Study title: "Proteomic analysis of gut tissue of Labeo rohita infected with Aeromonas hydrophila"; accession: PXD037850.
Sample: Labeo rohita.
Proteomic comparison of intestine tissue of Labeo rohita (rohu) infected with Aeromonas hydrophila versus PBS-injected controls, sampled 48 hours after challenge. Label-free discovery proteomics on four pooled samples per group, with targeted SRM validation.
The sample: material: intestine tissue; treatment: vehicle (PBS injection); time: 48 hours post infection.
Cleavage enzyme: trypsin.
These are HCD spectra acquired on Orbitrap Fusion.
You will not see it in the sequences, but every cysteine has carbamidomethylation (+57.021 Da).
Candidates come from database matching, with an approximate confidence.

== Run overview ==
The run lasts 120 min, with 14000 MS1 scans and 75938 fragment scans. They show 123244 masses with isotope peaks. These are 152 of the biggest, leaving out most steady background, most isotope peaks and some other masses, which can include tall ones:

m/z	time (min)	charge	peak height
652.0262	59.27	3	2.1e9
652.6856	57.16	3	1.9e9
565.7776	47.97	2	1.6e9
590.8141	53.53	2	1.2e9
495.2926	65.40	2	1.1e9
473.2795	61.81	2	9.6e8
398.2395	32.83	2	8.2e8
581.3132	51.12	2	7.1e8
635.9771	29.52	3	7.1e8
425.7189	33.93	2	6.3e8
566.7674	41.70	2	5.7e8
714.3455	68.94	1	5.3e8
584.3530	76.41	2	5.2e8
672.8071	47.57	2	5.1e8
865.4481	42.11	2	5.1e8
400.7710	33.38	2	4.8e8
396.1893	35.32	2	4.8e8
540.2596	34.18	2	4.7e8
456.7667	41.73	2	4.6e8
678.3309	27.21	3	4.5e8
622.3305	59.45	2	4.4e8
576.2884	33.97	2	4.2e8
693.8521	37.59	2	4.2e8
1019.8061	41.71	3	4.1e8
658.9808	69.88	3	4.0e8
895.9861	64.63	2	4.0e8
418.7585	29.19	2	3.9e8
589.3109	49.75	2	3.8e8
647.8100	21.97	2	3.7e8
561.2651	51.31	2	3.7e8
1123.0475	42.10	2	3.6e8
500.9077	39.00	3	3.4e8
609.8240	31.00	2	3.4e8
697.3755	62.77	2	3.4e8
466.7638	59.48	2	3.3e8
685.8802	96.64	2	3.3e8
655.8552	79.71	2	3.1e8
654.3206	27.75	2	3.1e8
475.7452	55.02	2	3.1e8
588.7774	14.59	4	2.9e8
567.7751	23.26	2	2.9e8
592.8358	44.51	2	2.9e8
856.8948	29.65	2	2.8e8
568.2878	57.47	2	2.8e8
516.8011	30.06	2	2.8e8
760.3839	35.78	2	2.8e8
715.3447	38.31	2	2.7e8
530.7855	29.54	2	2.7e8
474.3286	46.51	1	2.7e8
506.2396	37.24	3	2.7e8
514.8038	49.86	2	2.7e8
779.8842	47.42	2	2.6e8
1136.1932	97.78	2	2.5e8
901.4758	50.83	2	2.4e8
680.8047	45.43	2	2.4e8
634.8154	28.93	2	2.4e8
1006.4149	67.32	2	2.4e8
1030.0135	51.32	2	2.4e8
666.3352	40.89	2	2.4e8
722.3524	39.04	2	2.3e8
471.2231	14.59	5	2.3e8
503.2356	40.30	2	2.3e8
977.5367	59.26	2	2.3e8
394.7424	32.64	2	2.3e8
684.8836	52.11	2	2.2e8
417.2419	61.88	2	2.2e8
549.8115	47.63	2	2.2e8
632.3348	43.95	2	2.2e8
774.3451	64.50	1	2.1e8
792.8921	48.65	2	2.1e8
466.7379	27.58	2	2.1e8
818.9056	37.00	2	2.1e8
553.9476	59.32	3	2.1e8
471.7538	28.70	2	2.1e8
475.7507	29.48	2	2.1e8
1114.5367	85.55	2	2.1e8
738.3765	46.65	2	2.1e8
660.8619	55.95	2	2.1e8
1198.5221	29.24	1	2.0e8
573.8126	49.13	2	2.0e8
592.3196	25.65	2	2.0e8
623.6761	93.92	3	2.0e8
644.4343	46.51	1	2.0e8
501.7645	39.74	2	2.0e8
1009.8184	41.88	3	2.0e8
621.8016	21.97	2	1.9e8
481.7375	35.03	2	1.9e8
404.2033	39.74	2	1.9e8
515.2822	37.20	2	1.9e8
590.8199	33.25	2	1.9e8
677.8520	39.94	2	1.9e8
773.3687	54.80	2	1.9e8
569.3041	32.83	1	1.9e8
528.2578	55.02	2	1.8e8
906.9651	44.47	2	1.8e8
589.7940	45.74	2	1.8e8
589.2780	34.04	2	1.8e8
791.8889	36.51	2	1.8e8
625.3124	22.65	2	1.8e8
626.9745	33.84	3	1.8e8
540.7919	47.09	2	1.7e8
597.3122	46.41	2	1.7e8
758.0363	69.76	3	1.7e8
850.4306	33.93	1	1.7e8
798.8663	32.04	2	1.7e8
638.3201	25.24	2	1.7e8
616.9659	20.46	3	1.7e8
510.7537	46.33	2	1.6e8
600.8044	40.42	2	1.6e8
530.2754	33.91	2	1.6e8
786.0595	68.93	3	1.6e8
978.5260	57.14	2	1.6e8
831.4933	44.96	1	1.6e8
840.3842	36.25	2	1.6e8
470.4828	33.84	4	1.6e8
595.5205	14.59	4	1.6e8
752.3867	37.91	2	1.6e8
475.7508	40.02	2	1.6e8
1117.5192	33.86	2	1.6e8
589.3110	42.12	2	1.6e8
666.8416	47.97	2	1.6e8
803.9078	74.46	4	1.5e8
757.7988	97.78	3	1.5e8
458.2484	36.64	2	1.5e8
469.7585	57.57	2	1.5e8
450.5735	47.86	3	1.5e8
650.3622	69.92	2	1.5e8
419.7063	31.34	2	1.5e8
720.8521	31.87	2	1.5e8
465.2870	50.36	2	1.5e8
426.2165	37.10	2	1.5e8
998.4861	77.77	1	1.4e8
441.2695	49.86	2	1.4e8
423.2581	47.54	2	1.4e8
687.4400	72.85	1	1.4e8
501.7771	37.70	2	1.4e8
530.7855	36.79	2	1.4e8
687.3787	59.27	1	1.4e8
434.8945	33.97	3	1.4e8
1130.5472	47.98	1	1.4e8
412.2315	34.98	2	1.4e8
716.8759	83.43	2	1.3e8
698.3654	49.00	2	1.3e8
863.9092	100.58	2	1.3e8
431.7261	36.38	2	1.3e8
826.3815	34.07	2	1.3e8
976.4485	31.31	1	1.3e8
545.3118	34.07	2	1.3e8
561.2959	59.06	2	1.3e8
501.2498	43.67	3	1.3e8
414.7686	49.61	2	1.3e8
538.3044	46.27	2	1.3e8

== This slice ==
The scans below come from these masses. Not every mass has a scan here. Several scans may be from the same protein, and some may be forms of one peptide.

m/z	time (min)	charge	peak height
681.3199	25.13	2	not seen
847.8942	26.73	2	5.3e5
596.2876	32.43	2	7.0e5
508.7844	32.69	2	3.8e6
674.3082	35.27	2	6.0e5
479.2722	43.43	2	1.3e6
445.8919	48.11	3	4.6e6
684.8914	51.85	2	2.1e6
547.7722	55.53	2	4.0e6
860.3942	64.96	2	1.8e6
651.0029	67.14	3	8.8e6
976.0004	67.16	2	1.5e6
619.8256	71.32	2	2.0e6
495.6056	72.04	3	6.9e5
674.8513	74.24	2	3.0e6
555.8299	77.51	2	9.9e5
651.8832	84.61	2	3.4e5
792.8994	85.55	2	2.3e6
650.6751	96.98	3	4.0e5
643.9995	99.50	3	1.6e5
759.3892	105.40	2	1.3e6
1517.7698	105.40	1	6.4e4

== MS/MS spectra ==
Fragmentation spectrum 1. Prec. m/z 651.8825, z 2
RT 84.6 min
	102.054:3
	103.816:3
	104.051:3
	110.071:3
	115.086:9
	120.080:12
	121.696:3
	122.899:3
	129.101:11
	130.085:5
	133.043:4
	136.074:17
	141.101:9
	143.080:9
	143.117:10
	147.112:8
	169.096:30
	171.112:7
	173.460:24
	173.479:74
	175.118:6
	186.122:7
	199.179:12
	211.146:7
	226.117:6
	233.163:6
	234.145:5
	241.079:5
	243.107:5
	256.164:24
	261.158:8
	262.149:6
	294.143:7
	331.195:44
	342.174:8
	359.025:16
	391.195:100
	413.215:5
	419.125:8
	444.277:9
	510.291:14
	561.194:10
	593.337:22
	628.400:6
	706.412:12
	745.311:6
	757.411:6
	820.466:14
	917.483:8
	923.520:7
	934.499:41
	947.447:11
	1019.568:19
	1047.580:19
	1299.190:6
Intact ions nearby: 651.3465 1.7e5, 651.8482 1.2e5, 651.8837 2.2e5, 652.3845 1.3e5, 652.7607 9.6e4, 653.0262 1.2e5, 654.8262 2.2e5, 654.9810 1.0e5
Assignment: AALINNIFALSR [secure]
Identified fragments:
* 175.118 = y1 +R
* 262.149 = y2 +S
* 593.337 = y5 +FAL
* 706.412 = y6 +I
* 820.466 = y7 +N
* 934.499 = y8 +N
* 1047.580 = y9 +I
* 143.080 = b2 +AA
* 256.164 = b3 +L
* 917.483 = y8-17
* 115.086 = a2
* 342.174 = int INN
* 120.080 = imm. F

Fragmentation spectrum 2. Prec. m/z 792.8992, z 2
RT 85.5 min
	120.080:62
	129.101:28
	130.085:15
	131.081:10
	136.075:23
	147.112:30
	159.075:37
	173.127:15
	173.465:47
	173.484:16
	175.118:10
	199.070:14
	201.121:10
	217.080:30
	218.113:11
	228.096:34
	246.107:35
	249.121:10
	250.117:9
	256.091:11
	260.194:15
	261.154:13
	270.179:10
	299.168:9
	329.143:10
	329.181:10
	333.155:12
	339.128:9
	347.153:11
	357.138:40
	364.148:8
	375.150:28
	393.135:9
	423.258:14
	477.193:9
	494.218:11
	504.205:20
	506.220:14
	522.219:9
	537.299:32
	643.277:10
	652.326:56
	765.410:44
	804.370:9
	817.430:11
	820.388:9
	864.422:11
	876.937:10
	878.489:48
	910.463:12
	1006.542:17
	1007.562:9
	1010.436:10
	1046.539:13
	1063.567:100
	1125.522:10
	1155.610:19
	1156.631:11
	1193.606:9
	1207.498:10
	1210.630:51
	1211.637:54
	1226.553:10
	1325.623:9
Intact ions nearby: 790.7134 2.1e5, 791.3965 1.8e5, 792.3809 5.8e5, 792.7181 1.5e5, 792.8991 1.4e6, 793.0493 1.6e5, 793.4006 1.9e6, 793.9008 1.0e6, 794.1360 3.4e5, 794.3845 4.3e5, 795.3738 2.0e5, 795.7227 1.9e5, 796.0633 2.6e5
Assignment: TGSEFGQLIDNYIK [secure]
Identified fragments:
* 147.112 = y1 +K
* 260.194 = y2 +I
* 423.258 = y3 +Y
* 537.299 = y4 +N
* 652.326 = y5 +D
* 765.410 = y6 +I
* 878.489 = y7 +L
* 1006.542 = y8 +Q
* 1063.567 = y9 +G
* 1210.630 = y10 +F
* 159.075 = b2 +TG
* 246.107 = b3 +S
* 375.150 = b4 +E
* 522.219 = b5 +F
* 820.388 = b8 +GQL
* 129.101 = y1-18
* 130.085 = y1-17
* 1046.539 = y9-17
* 1193.606 = y10-17
* 228.096 = b3-18
* 357.138 = b4-18
* 504.205 = b5-18
* 131.081 = a2
* 218.113 = a3
* 347.153 = a4
* 494.218 = a5
* 199.070 = int SE-18
* 217.080 = int SE
* 299.168 = int GQL
* 333.155 = int FGQ
* 364.148 = int SEF
* 393.135 = int DNY
* 506.220 = int IDNY
* 120.080 = imm. F
* 136.075 = imm. Y
* 1211.637 = y10 M+1

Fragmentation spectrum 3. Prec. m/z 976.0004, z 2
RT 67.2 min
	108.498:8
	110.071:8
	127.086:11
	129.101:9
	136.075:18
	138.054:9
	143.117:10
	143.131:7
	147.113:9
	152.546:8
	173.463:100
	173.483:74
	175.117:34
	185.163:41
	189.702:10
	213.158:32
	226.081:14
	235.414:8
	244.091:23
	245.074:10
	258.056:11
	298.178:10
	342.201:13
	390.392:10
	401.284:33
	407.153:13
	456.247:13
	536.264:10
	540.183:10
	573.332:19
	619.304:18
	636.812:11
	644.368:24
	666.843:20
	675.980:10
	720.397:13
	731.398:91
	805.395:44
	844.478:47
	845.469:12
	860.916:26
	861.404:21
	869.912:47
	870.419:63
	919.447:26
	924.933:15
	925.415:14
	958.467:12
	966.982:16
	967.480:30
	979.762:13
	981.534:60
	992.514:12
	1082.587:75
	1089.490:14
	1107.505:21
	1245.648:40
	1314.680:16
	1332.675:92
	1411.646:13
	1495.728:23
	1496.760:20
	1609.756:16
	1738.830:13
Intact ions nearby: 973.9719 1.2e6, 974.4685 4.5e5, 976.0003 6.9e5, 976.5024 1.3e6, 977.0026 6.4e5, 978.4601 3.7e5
Assignment: IVENYSYTHLSAGDLLR [secure]
Identified fragments:
* 175.117 = y1 +R
* 401.284 = y3 +LL
* 573.332 = y5 +GD
* 644.368 = y6 +A
* 731.398 = y7 +S
* 844.478 = y8 +L
* 981.534 = y9 +H
* 1082.587 = y10 +T
* 1245.648 = y11 +Y
* 1332.675 = y12 +S
* 666.843 = y12^2
* 1495.728 = y13 +Y
* 805.395 = y14^2 +N
* 1738.830 = y15 +E
* 869.912 = y15^2
* 919.447 = y16^2 +V
* 213.158 = b2 +IV
* 342.201 = b3 +E
* 456.247 = b4 +N
* 619.304 = b5 +Y
* 1107.505 = b9
* 1314.680 = y12-18
* 860.916 = y15-18^2
* 861.404 = y15-17^2
* 1089.490 = b9-18
* 185.163 = a2
* 966.982 = p-18^2
* 967.480 = p-17^2
* 226.081 = int EN-18
* 244.091 = int EN
* 407.153 = int ENY
* 110.071 = imm. H
* 136.075 = imm. Y
* 870.419 = y15^2 M+1

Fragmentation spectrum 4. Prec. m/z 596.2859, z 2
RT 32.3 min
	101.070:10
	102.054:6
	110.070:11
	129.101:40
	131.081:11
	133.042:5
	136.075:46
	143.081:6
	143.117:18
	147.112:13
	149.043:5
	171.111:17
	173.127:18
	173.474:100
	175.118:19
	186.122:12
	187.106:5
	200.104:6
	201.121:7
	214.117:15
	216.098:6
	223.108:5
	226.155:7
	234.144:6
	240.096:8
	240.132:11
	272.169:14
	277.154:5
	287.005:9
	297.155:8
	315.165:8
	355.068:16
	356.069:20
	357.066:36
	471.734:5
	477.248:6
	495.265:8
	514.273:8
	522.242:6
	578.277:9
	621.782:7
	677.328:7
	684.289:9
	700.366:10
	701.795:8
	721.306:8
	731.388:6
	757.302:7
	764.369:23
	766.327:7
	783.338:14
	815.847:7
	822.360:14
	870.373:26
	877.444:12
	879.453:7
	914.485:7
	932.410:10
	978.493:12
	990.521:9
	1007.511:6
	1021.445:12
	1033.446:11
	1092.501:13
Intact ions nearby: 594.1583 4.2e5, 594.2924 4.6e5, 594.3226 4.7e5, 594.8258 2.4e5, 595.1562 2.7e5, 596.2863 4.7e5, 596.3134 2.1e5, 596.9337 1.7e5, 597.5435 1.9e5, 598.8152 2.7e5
Assignment: VAAQTDEGWSK [probable]
Identified fragments:
* 147.112 = y1 +K
* 234.144 = y2 +S
* 477.248 = y4 +GW
* 721.306 = y6 +DE
* 822.360 = y7 +T
* 1021.445 = y9 +AQ
* 1092.501 = y10 +A
* 171.111 = b2 +VA
* 129.101 = y1-18
* 932.410 = y8-18
* 143.117 = a2
* 101.070 = imm. Q
* 102.054 = imm. E

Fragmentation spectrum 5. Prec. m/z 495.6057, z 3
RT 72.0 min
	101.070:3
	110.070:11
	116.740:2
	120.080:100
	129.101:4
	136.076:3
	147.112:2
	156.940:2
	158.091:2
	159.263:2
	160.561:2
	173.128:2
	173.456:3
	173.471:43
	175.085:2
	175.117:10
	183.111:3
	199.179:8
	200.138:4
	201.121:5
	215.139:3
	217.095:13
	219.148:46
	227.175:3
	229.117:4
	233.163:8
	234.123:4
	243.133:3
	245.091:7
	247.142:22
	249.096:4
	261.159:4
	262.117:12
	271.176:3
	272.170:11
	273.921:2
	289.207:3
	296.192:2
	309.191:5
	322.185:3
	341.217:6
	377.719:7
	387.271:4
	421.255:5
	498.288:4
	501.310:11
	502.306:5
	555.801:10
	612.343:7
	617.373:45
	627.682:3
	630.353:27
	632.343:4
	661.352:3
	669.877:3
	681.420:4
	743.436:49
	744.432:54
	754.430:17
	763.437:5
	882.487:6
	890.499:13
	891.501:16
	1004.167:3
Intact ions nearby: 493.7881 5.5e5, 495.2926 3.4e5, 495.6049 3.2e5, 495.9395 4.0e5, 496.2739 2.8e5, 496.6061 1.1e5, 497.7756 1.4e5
Assignment: FNIDLQHPVVFR [secure]
Identified fragments:
* 175.117 = y1 +R
* 322.185 = y2 +F
* 421.255 = y3 +V
* 617.373 = y5 +PV
* 309.191 = y5^2
* 754.430 = y6 +H
* 377.719 = y6^2
* 882.487 = y7 +Q
* 498.288 = y8^2 +L
* 555.801 = y9^2 +D
* 612.343 = y10^2 +I
* 262.117 = b2 +FN
* 158.091 = y1-17
* 502.306 = y4-18
* 245.091 = b2-17
* 234.123 = a2
* 101.070 = imm. Q
* 110.070 = imm. H
* 120.080 = imm. F

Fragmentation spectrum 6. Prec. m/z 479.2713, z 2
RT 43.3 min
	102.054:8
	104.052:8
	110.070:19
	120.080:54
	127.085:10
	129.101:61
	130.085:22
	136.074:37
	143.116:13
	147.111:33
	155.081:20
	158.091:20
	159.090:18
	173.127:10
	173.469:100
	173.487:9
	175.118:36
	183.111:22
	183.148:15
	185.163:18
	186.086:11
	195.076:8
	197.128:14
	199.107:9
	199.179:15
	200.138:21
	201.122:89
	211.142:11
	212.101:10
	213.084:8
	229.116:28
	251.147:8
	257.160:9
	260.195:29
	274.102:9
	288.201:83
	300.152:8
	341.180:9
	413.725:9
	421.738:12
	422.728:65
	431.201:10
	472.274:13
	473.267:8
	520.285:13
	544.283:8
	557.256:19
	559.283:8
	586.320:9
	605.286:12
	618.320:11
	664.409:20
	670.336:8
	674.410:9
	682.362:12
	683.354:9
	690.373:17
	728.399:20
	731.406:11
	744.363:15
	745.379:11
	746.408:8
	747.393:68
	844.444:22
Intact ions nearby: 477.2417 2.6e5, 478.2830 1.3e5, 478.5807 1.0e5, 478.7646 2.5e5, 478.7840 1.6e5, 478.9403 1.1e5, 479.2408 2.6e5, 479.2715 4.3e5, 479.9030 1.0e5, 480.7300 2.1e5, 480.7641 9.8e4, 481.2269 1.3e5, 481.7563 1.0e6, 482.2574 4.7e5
Assignment: LPGSTVDIR [secure]
Identified fragments:
* 175.118 = y1 +R
* 288.201 = y2 +I
* 690.373 = y6
* 747.393 = y7 +G
* 844.444 = y8 +P
* 422.728 = y8^2
* 211.142 = b2 +LP
* 670.336 = b7
* 158.091 = y1-17
* 586.320 = y5-17
* 413.725 = y8-18^2
* 183.148 = a2
* 557.256 = int PGSTVD

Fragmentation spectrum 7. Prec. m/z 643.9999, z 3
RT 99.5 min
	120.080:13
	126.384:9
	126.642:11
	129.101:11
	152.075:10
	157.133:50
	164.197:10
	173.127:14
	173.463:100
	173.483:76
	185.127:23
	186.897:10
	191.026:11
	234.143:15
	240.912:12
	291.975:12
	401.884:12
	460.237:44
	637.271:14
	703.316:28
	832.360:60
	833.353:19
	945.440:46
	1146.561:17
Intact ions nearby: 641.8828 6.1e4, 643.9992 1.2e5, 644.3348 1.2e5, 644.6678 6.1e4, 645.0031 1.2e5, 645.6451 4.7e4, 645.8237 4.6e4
Assignment: AIVDCIISIIEENPESK [probable]
Identified fragments:
* 234.143 = y2 +SK
* 460.237 = y4 +PE
* 703.316 = y6 +EN
* 832.360 = y7 +E
* 945.440 = y8 +I
* 185.127 = b2 +AI
* 129.101 = y1-18
* 157.133 = a2

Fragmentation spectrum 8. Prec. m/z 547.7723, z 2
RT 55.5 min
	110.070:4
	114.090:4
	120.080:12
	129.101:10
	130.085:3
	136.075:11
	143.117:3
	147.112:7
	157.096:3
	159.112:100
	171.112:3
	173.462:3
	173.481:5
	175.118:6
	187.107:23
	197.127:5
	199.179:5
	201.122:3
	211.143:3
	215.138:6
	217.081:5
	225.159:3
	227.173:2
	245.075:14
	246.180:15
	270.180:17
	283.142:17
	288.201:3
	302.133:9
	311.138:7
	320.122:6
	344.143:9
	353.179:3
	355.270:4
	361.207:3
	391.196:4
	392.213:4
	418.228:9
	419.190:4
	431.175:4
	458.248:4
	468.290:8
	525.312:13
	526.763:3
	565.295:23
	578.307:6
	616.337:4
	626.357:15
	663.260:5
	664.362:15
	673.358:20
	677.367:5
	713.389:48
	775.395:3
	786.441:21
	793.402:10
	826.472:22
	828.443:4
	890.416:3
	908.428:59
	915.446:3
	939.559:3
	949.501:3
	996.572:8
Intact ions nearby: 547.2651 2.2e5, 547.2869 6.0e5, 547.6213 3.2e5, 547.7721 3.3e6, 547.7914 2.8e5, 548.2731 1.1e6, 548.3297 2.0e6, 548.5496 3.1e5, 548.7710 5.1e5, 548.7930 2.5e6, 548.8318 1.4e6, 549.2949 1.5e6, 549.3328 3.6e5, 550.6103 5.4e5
Assignment: SVDEVFGDVK [secure]
Identified fragments:
* 147.112 = y1 +K
* 246.180 = y2 +V
* 361.207 = y3 +D
* 418.228 = y4 +G
* 565.295 = y5 +F
* 664.362 = y6 +V
* 793.402 = y7 +E
* 908.428 = y8 +D
* 187.107 = b2 +SV
* 302.133 = b3 +D
* 431.175 = b4 +E
* 129.101 = y1-18
* 130.085 = y1-17
* 775.395 = y7-18
* 890.416 = y8-18
* 159.112 = a2
* 217.081 = int DE-28
* 245.075 = int DE
* 320.122 = int FGD
* 344.143 = int VDE
* 419.190 = int VFGD
* 120.080 = imm. F
Likely interfering peptide: VGLLSTGPPVR (2+, m/z 548.33): b2 157.096, y1 175.118, b3 270.180, y4 468.290, y5 525.312, y6 626.357, y7 713.389, y8 826.472, y9 939.559, y10 996.572

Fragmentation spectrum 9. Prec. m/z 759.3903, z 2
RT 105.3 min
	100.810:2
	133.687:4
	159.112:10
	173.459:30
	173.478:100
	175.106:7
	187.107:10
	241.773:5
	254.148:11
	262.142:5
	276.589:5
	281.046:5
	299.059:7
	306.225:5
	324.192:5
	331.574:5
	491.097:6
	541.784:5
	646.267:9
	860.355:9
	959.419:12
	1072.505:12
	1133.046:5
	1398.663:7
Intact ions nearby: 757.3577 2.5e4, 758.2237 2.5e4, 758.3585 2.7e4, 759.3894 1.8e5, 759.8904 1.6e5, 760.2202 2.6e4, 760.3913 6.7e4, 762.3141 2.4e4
Assignment: STDENVVDVILASVG [probable]
Identified fragments:
* 175.106 = y2 +VG
* 262.142 = y3 +S
* 646.267 = b6
* 860.355 = b8 +VD
* 959.419 = b9 +V
* 1072.505 = b10 +I

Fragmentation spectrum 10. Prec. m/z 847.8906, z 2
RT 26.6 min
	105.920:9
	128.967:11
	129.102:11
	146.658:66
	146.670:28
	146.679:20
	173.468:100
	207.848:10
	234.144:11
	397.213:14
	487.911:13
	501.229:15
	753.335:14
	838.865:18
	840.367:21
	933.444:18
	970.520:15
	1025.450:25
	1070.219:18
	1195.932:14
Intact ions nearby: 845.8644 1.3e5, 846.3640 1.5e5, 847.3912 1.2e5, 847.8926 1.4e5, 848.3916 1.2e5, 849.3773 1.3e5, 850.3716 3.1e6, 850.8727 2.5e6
Assignment: none found

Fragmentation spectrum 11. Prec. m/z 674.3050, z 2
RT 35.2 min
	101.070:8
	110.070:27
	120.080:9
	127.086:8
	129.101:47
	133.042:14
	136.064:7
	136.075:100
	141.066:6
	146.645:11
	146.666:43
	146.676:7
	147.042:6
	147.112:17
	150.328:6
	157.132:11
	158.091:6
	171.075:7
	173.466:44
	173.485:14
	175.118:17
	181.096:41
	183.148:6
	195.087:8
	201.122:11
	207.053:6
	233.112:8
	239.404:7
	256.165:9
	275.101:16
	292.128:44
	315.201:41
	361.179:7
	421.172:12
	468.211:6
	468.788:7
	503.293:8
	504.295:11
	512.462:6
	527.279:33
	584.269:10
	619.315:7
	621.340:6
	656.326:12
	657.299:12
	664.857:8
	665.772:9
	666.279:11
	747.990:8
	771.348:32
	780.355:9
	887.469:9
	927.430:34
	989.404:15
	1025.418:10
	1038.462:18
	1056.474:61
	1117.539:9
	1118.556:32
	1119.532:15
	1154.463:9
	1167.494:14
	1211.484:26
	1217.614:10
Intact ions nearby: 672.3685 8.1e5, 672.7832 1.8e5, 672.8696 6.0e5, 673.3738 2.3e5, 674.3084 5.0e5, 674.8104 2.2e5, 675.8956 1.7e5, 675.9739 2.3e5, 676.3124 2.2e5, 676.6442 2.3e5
Assignment: YQEGVDEPDPAK [secure]
Identified fragments:
* 147.112 = y1 +K
* 315.201 = y3 +PA
* 527.279 = y5 +PD
* 656.326 = y6 +E
* 771.348 = y7 +D
* 927.430 = y9 +GV
* 1056.474 = y10 +E
* 292.128 = b2 +YQ
* 421.172 = b3 +E
* 129.101 = y1-18
* 201.122 = y2-17
* 1038.462 = y10-18
* 275.101 = b2-17
* 101.070 = imm. Q
* 136.075 = imm. Y

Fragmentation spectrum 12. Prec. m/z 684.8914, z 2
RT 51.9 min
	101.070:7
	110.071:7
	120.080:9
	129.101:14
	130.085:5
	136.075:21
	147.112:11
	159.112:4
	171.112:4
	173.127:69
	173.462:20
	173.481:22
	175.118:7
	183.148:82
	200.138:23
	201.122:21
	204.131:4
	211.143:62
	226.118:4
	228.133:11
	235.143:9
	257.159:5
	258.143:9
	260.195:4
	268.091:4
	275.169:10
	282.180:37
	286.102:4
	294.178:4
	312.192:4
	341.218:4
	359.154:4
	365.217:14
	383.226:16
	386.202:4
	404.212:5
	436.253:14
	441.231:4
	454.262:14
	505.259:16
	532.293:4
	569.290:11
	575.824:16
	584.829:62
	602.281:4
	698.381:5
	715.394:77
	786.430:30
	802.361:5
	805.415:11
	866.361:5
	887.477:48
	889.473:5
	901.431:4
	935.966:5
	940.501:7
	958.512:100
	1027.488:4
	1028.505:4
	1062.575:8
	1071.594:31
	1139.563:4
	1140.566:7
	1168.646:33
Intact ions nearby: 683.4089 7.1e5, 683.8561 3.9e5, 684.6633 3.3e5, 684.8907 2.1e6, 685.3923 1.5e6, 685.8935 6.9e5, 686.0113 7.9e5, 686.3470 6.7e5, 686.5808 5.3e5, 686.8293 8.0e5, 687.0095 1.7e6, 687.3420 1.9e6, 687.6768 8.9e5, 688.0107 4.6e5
Assignment: TVPLATAPITEQK [secure]
Identified fragments:
* 147.112 = y1 +K
* 275.169 = y2 +Q
* 404.212 = y3 +E
* 505.259 = y4 +T
* 715.394 = y6 +PI
* 786.430 = y7 +A
* 887.477 = y8 +T
* 958.512 = y9 +A
* 1071.594 = y10 +L
* 1168.646 = y11 +P
* 584.829 = y11^2
* 201.122 = b2 +TV
* 129.101 = y1-18
* 130.085 = y1-17
* 257.159 = y2-18
* 258.143 = y2-17
* 386.202 = y3-18
* 940.501 = y9-18
* 575.824 = y11-18^2
* 173.127 = a2
* 183.148 = int PL-28
* 211.143 = int PL
* 282.180 = int PLA
* 294.178 = int PIT-18
* 312.192 = int PIT
* 359.154 = int TEQ
* 383.226 = int PLAT
* 441.231 = int PITE
* 454.262 = int PLATA
* 569.290 = int PITEQ
* 101.070 = imm. Q

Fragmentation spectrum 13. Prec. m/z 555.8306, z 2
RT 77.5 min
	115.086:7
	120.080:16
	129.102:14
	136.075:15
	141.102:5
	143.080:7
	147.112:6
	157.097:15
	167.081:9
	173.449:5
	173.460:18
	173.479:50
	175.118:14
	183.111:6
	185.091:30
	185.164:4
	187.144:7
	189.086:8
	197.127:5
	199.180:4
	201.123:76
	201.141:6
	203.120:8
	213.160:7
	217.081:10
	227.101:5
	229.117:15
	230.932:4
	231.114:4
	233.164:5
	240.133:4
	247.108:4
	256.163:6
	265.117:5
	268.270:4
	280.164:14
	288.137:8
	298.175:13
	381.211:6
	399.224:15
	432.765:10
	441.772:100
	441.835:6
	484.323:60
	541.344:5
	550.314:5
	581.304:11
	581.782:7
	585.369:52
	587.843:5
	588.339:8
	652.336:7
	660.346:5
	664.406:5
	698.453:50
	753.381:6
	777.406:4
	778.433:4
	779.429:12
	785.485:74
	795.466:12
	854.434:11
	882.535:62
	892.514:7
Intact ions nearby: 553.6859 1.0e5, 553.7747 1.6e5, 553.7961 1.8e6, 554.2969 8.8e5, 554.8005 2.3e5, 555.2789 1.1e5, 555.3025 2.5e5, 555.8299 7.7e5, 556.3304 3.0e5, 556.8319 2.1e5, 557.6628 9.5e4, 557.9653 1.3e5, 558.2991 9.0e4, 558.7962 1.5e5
Assignment: DLPSLTPVLR [secure]
Identified fragments:
* 175.118 = y1 +R
* 484.323 = y4 +PVL
* 585.369 = y5 +T
* 698.453 = y6 +L
* 785.485 = y7 +S
* 882.535 = y8 +P
* 441.772 = y8^2
* 229.117 = b2 +DL
* 432.765 = y8-18^2
* 201.123 = a2
* 298.175 = a3
* 157.097 = int PS-28
* 167.081 = int PS-18
* 185.091 = int PS
* 185.164 = int VL-28
* 197.127 = int PV
* 213.160 = int VL
* 399.224 = int PSLT

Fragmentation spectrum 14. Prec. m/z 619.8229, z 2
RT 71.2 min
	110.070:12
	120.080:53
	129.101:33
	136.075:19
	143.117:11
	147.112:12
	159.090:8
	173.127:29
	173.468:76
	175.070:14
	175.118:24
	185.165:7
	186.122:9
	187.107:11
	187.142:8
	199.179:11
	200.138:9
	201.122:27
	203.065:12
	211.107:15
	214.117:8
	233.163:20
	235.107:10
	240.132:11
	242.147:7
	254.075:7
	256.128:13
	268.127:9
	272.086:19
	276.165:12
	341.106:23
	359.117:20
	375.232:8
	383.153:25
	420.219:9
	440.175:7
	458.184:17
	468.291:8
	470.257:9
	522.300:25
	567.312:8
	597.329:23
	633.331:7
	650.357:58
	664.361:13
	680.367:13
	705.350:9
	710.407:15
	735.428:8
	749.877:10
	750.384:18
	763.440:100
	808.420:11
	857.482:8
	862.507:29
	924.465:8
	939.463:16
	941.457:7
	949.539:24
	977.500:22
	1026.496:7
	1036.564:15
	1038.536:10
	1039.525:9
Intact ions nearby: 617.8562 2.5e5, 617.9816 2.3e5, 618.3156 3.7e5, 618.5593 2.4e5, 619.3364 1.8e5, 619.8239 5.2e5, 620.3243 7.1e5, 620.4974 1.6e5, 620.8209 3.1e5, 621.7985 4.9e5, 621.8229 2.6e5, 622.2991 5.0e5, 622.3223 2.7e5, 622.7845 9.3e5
Assignment: DSSSVIQFVTR [secure]
Identified fragments:
* 175.118 = y1 +R
* 276.165 = y2 +T
* 375.232 = y3 +V
* 522.300 = y4 +F
* 650.357 = y5 +Q
* 763.440 = y6 +I
* 862.507 = y7 +V
* 949.539 = y8 +S
* 1036.564 = y9 +S
* 203.065 = b2 +DS
* 633.331 = y5-17
* 272.086 = b3-18
* 359.117 = b4-18
* 458.184 = b5-18
* 175.070 = a2
* 120.080 = imm. F
Likely interfering peptide: TVVMQFLSSAR (2+, m/z 619.83): b2 201.122, y4 420.219, y6 680.367, y7 808.420, y8 939.463, y9 1038.536

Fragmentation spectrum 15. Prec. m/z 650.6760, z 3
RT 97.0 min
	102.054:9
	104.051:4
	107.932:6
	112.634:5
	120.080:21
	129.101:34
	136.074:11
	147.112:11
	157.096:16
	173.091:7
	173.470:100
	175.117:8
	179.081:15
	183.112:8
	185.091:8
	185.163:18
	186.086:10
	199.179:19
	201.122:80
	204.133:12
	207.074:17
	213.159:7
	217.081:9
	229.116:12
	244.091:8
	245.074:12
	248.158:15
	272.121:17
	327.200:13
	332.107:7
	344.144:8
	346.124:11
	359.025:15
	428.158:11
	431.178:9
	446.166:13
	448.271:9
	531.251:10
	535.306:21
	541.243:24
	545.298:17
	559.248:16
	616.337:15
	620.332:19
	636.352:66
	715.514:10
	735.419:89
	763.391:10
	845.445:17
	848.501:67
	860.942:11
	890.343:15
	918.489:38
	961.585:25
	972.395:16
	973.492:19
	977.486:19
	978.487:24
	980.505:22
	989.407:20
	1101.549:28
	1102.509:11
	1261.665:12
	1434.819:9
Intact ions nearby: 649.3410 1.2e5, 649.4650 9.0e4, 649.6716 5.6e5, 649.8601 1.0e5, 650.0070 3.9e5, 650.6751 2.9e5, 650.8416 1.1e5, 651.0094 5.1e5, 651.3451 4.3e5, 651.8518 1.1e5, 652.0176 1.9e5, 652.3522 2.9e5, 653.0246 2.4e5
Assignment: EMANISEDVIIVTSSLTK [secure]
Identified fragments:
* 147.112 = y1 +K
* 248.158 = y2 +T
* 448.271 = y4 +SL
* 535.306 = y5 +S
* 636.352 = y6 +T
* 735.419 = y7 +V
* 848.501 = y8 +I
* 961.585 = y9 +I
* 446.166 = b4
* 559.248 = b5 +I
* 890.343 = b8 +SED
* 989.407 = b9 +V
* 1102.509 = b10 +I
* 129.101 = y1-18
* 428.158 = b4-18
* 541.243 = b5-18
* 972.395 = b9-17
* 102.054 = a1
* 332.107 = int SED
* 344.144 = int EDV
* 104.051 = imm. M

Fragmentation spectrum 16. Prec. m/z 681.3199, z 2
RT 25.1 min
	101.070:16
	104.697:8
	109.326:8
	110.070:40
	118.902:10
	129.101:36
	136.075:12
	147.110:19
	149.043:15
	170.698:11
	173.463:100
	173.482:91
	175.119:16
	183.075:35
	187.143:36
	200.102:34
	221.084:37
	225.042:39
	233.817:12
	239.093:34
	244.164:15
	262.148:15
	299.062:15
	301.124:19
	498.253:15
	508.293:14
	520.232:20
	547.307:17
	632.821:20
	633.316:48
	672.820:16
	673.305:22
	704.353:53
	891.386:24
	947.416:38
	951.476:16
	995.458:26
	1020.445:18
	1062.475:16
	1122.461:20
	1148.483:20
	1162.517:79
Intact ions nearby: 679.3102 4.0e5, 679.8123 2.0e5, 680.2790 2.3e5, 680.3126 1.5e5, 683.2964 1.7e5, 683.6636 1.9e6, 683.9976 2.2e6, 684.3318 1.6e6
Assignment: AQTNNEALEESR [probable]
Identified fragments:
* 175.119 = y1 +R
* 262.148 = y2 +S
* 520.232 = y4 +EE
* 633.316 = y5 +L
* 704.353 = y6 +A
* 1162.517 = y10
* 200.102 = b2 +AQ
* 183.075 = b2-17
* 101.070 = imm. Q

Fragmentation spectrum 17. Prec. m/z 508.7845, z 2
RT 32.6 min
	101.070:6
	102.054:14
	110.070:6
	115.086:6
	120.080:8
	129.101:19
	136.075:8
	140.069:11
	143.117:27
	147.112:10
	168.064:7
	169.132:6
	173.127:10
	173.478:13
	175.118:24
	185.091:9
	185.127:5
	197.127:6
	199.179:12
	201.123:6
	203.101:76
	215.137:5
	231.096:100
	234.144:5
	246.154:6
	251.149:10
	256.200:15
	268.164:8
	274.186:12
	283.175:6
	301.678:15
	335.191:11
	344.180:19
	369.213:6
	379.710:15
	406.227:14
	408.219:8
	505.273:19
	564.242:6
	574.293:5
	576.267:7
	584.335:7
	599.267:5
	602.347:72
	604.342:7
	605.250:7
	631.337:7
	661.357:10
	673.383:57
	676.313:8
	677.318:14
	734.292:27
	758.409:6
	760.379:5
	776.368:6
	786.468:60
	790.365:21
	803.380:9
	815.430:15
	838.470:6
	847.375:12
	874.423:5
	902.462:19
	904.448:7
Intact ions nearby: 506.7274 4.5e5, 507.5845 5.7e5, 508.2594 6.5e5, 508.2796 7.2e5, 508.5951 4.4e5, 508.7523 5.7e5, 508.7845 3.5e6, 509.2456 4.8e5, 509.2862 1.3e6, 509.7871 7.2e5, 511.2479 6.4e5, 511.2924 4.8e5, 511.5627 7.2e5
Assignment: TEIAPVATSK [secure]
Identified fragments:
* 147.112 = y1 +K
* 234.144 = y2 +S
* 335.191 = y3 +T
* 406.227 = y4 +A
* 602.347 = y6 +PV
* 301.678 = y6^2
* 673.383 = y7 +A
* 786.468 = y8 +I
* 231.096 = b2 +TE
* 344.180 = b3 +I
* 129.101 = y1-18
* 584.335 = y6-18
* 203.101 = a2
* 169.132 = int PV-28
* 185.127 = int IA
* 197.127 = int PV
* 268.164 = int APV
* 369.213 = int PVAT
* 102.054 = imm. E
Likely interfering peptide: ISGPGVSSGVR (2+, m/z 508.28): y1 175.118, b2 201.123, y2 274.186, y5 505.273, y6 604.342, y7 661.357, y8 758.409, y9 815.430, y10 902.462

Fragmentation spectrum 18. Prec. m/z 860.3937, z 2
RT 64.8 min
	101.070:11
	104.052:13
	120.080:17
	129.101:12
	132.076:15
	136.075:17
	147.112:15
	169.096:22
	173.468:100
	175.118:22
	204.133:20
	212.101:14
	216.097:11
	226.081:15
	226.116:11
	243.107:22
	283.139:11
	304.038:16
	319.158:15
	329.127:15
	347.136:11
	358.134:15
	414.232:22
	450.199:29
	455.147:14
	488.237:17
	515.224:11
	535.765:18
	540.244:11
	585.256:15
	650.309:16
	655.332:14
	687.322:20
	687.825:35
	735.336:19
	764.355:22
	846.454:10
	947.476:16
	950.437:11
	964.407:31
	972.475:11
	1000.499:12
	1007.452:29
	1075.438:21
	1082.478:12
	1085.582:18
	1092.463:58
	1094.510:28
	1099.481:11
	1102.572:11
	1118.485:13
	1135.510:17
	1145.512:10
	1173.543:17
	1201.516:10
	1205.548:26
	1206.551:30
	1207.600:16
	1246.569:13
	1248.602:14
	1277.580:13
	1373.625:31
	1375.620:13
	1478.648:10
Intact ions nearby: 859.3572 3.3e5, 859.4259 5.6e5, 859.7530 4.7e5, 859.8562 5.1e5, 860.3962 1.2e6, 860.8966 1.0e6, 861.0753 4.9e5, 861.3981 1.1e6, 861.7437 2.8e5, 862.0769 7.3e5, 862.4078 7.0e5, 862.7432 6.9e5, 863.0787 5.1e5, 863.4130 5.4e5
Assignment: NQDNLQGWNTVMDGK [secure]
Identified fragments:
* 147.112 = y1 +K
* 204.133 = y2 +G
* 319.158 = y3 +D
* 450.199 = y4 +M
* 650.309 = y6 +TV
* 764.355 = y7 +N
* 950.437 = y8 +W
* 1007.452 = y9 +G
* 1135.510 = y10 +Q
* 1248.602 = y11 +L
* 243.107 = b2 +NQ
* 358.134 = b3 +D
* 585.256 = b5 +NL
* 129.101 = y1-18
* 1118.485 = y10-17
* 226.081 = b2-17
* 455.147 = b4-17
* 101.070 = imm. Q
* 104.052 = imm. M

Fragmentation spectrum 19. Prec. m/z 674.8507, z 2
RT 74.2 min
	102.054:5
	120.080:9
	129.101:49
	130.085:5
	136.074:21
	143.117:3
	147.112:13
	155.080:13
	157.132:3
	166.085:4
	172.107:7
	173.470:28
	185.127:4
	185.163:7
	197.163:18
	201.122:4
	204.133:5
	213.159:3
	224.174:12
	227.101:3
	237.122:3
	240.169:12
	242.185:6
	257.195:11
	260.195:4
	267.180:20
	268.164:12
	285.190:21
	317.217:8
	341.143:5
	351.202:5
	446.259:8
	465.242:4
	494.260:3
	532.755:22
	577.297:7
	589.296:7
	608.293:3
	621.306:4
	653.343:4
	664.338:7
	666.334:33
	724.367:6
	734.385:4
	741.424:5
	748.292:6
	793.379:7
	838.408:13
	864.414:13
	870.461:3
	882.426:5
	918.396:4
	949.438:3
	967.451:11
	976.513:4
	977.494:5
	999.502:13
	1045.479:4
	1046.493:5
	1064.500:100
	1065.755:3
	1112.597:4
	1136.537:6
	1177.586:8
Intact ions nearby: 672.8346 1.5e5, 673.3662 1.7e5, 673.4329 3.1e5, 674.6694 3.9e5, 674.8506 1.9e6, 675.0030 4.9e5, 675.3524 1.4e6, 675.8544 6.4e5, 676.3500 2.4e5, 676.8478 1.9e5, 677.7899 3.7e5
Assignment: not identified

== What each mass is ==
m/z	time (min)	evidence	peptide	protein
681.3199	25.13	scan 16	AQTNNEALEESR	Golgin subfamily A member 4-like isoform X4 (A0A498LMS0)
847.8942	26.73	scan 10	no label	-
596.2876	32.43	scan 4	VAAQTDEGWSK	Aminopeptidase (A0A498MIP2)
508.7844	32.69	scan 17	TEIAPVATSK	Coatomer subunit gamma (A0A498M9V6)
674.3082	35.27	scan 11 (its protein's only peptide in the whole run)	YQEGVDEPDPAK	Interferon regulatory factor 6 (A0A498MPQ5) (rests on one peptide)
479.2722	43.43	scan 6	LPGSTVDIR	Golgin subfamily A member 4-like isoform X4 (A0A498LMS0)
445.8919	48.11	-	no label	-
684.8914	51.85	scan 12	TVPLATAPITEQK	Coatomer subunit gamma (A0A498M9V6)
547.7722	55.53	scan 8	SVDEVFGDVK	CMPK1
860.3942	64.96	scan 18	NQDNLQGWNTVMDGK	CMPK1
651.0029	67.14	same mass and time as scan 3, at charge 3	IVENYSYTHLSAGDLLR	CMPK1
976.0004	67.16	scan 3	IVENYSYTHLSAGDLLR	CMPK1
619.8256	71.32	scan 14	DSSSVIQFVTR	Golgin subfamily A member 4-like isoform X4 (A0A498LMS0)
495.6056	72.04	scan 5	FNIDLQHPVVFR	Golgin subfamily A member 4-like isoform X4 (A0A498LMS0)
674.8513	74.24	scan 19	no label	-
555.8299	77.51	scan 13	DLPSLTPVLR	Golgin subfamily A member 4-like isoform X4 (A0A498LMS0)
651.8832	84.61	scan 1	AALINNIFALSR	Aminopeptidase (A0A498MIP2)
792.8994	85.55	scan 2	TGSEFGQLIDNYIK	CMPK1
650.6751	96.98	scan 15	EMANISEDVIIVTSSLTK	Coatomer subunit gamma (A0A498M9V6)
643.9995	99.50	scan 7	AIVDCIISIIEENPESK	Coatomer subunit gamma (A0A498M9V6)
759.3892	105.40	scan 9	STDENVVDVILASVG	Coatomer subunit gamma (A0A498M9V6)
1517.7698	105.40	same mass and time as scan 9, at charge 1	STDENVVDVILASVG	Coatomer subunit gamma (A0A498M9V6)

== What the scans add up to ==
- Scans 1 and 4: 2 peptides of Aminopeptidase (ROHU_024356, A0A498MIP2). These scans cover residues 674-685 and 813-823 of its 972 residues.
- Scans 2, 3, 8 and 18: 4 peptides of UMP-CMP kinase (CMPK1, A0A498N071). These scans cover residues 24-40, 46-59, 102-116 and 185-194 of its 201 residues.
- Scans 5, 6, 13, 14 and 16: 5 peptides of Golgin subfamily A member 4-like isoform X4 (ROHU_011086, A0A498LMS0). These scans cover residues 823-834, 2228-2239, 2782-2791, 2979-2987 and 3089-3099 of its 3192 residues.
- Scans 7, 9, 12, 15 and 17: 5 peptides of Coatomer subunit gamma (ROHU_036982, A0A498M9V6). These scans cover residues 94-111, 416-432, 592-614 and 873-887 of its 887 residues.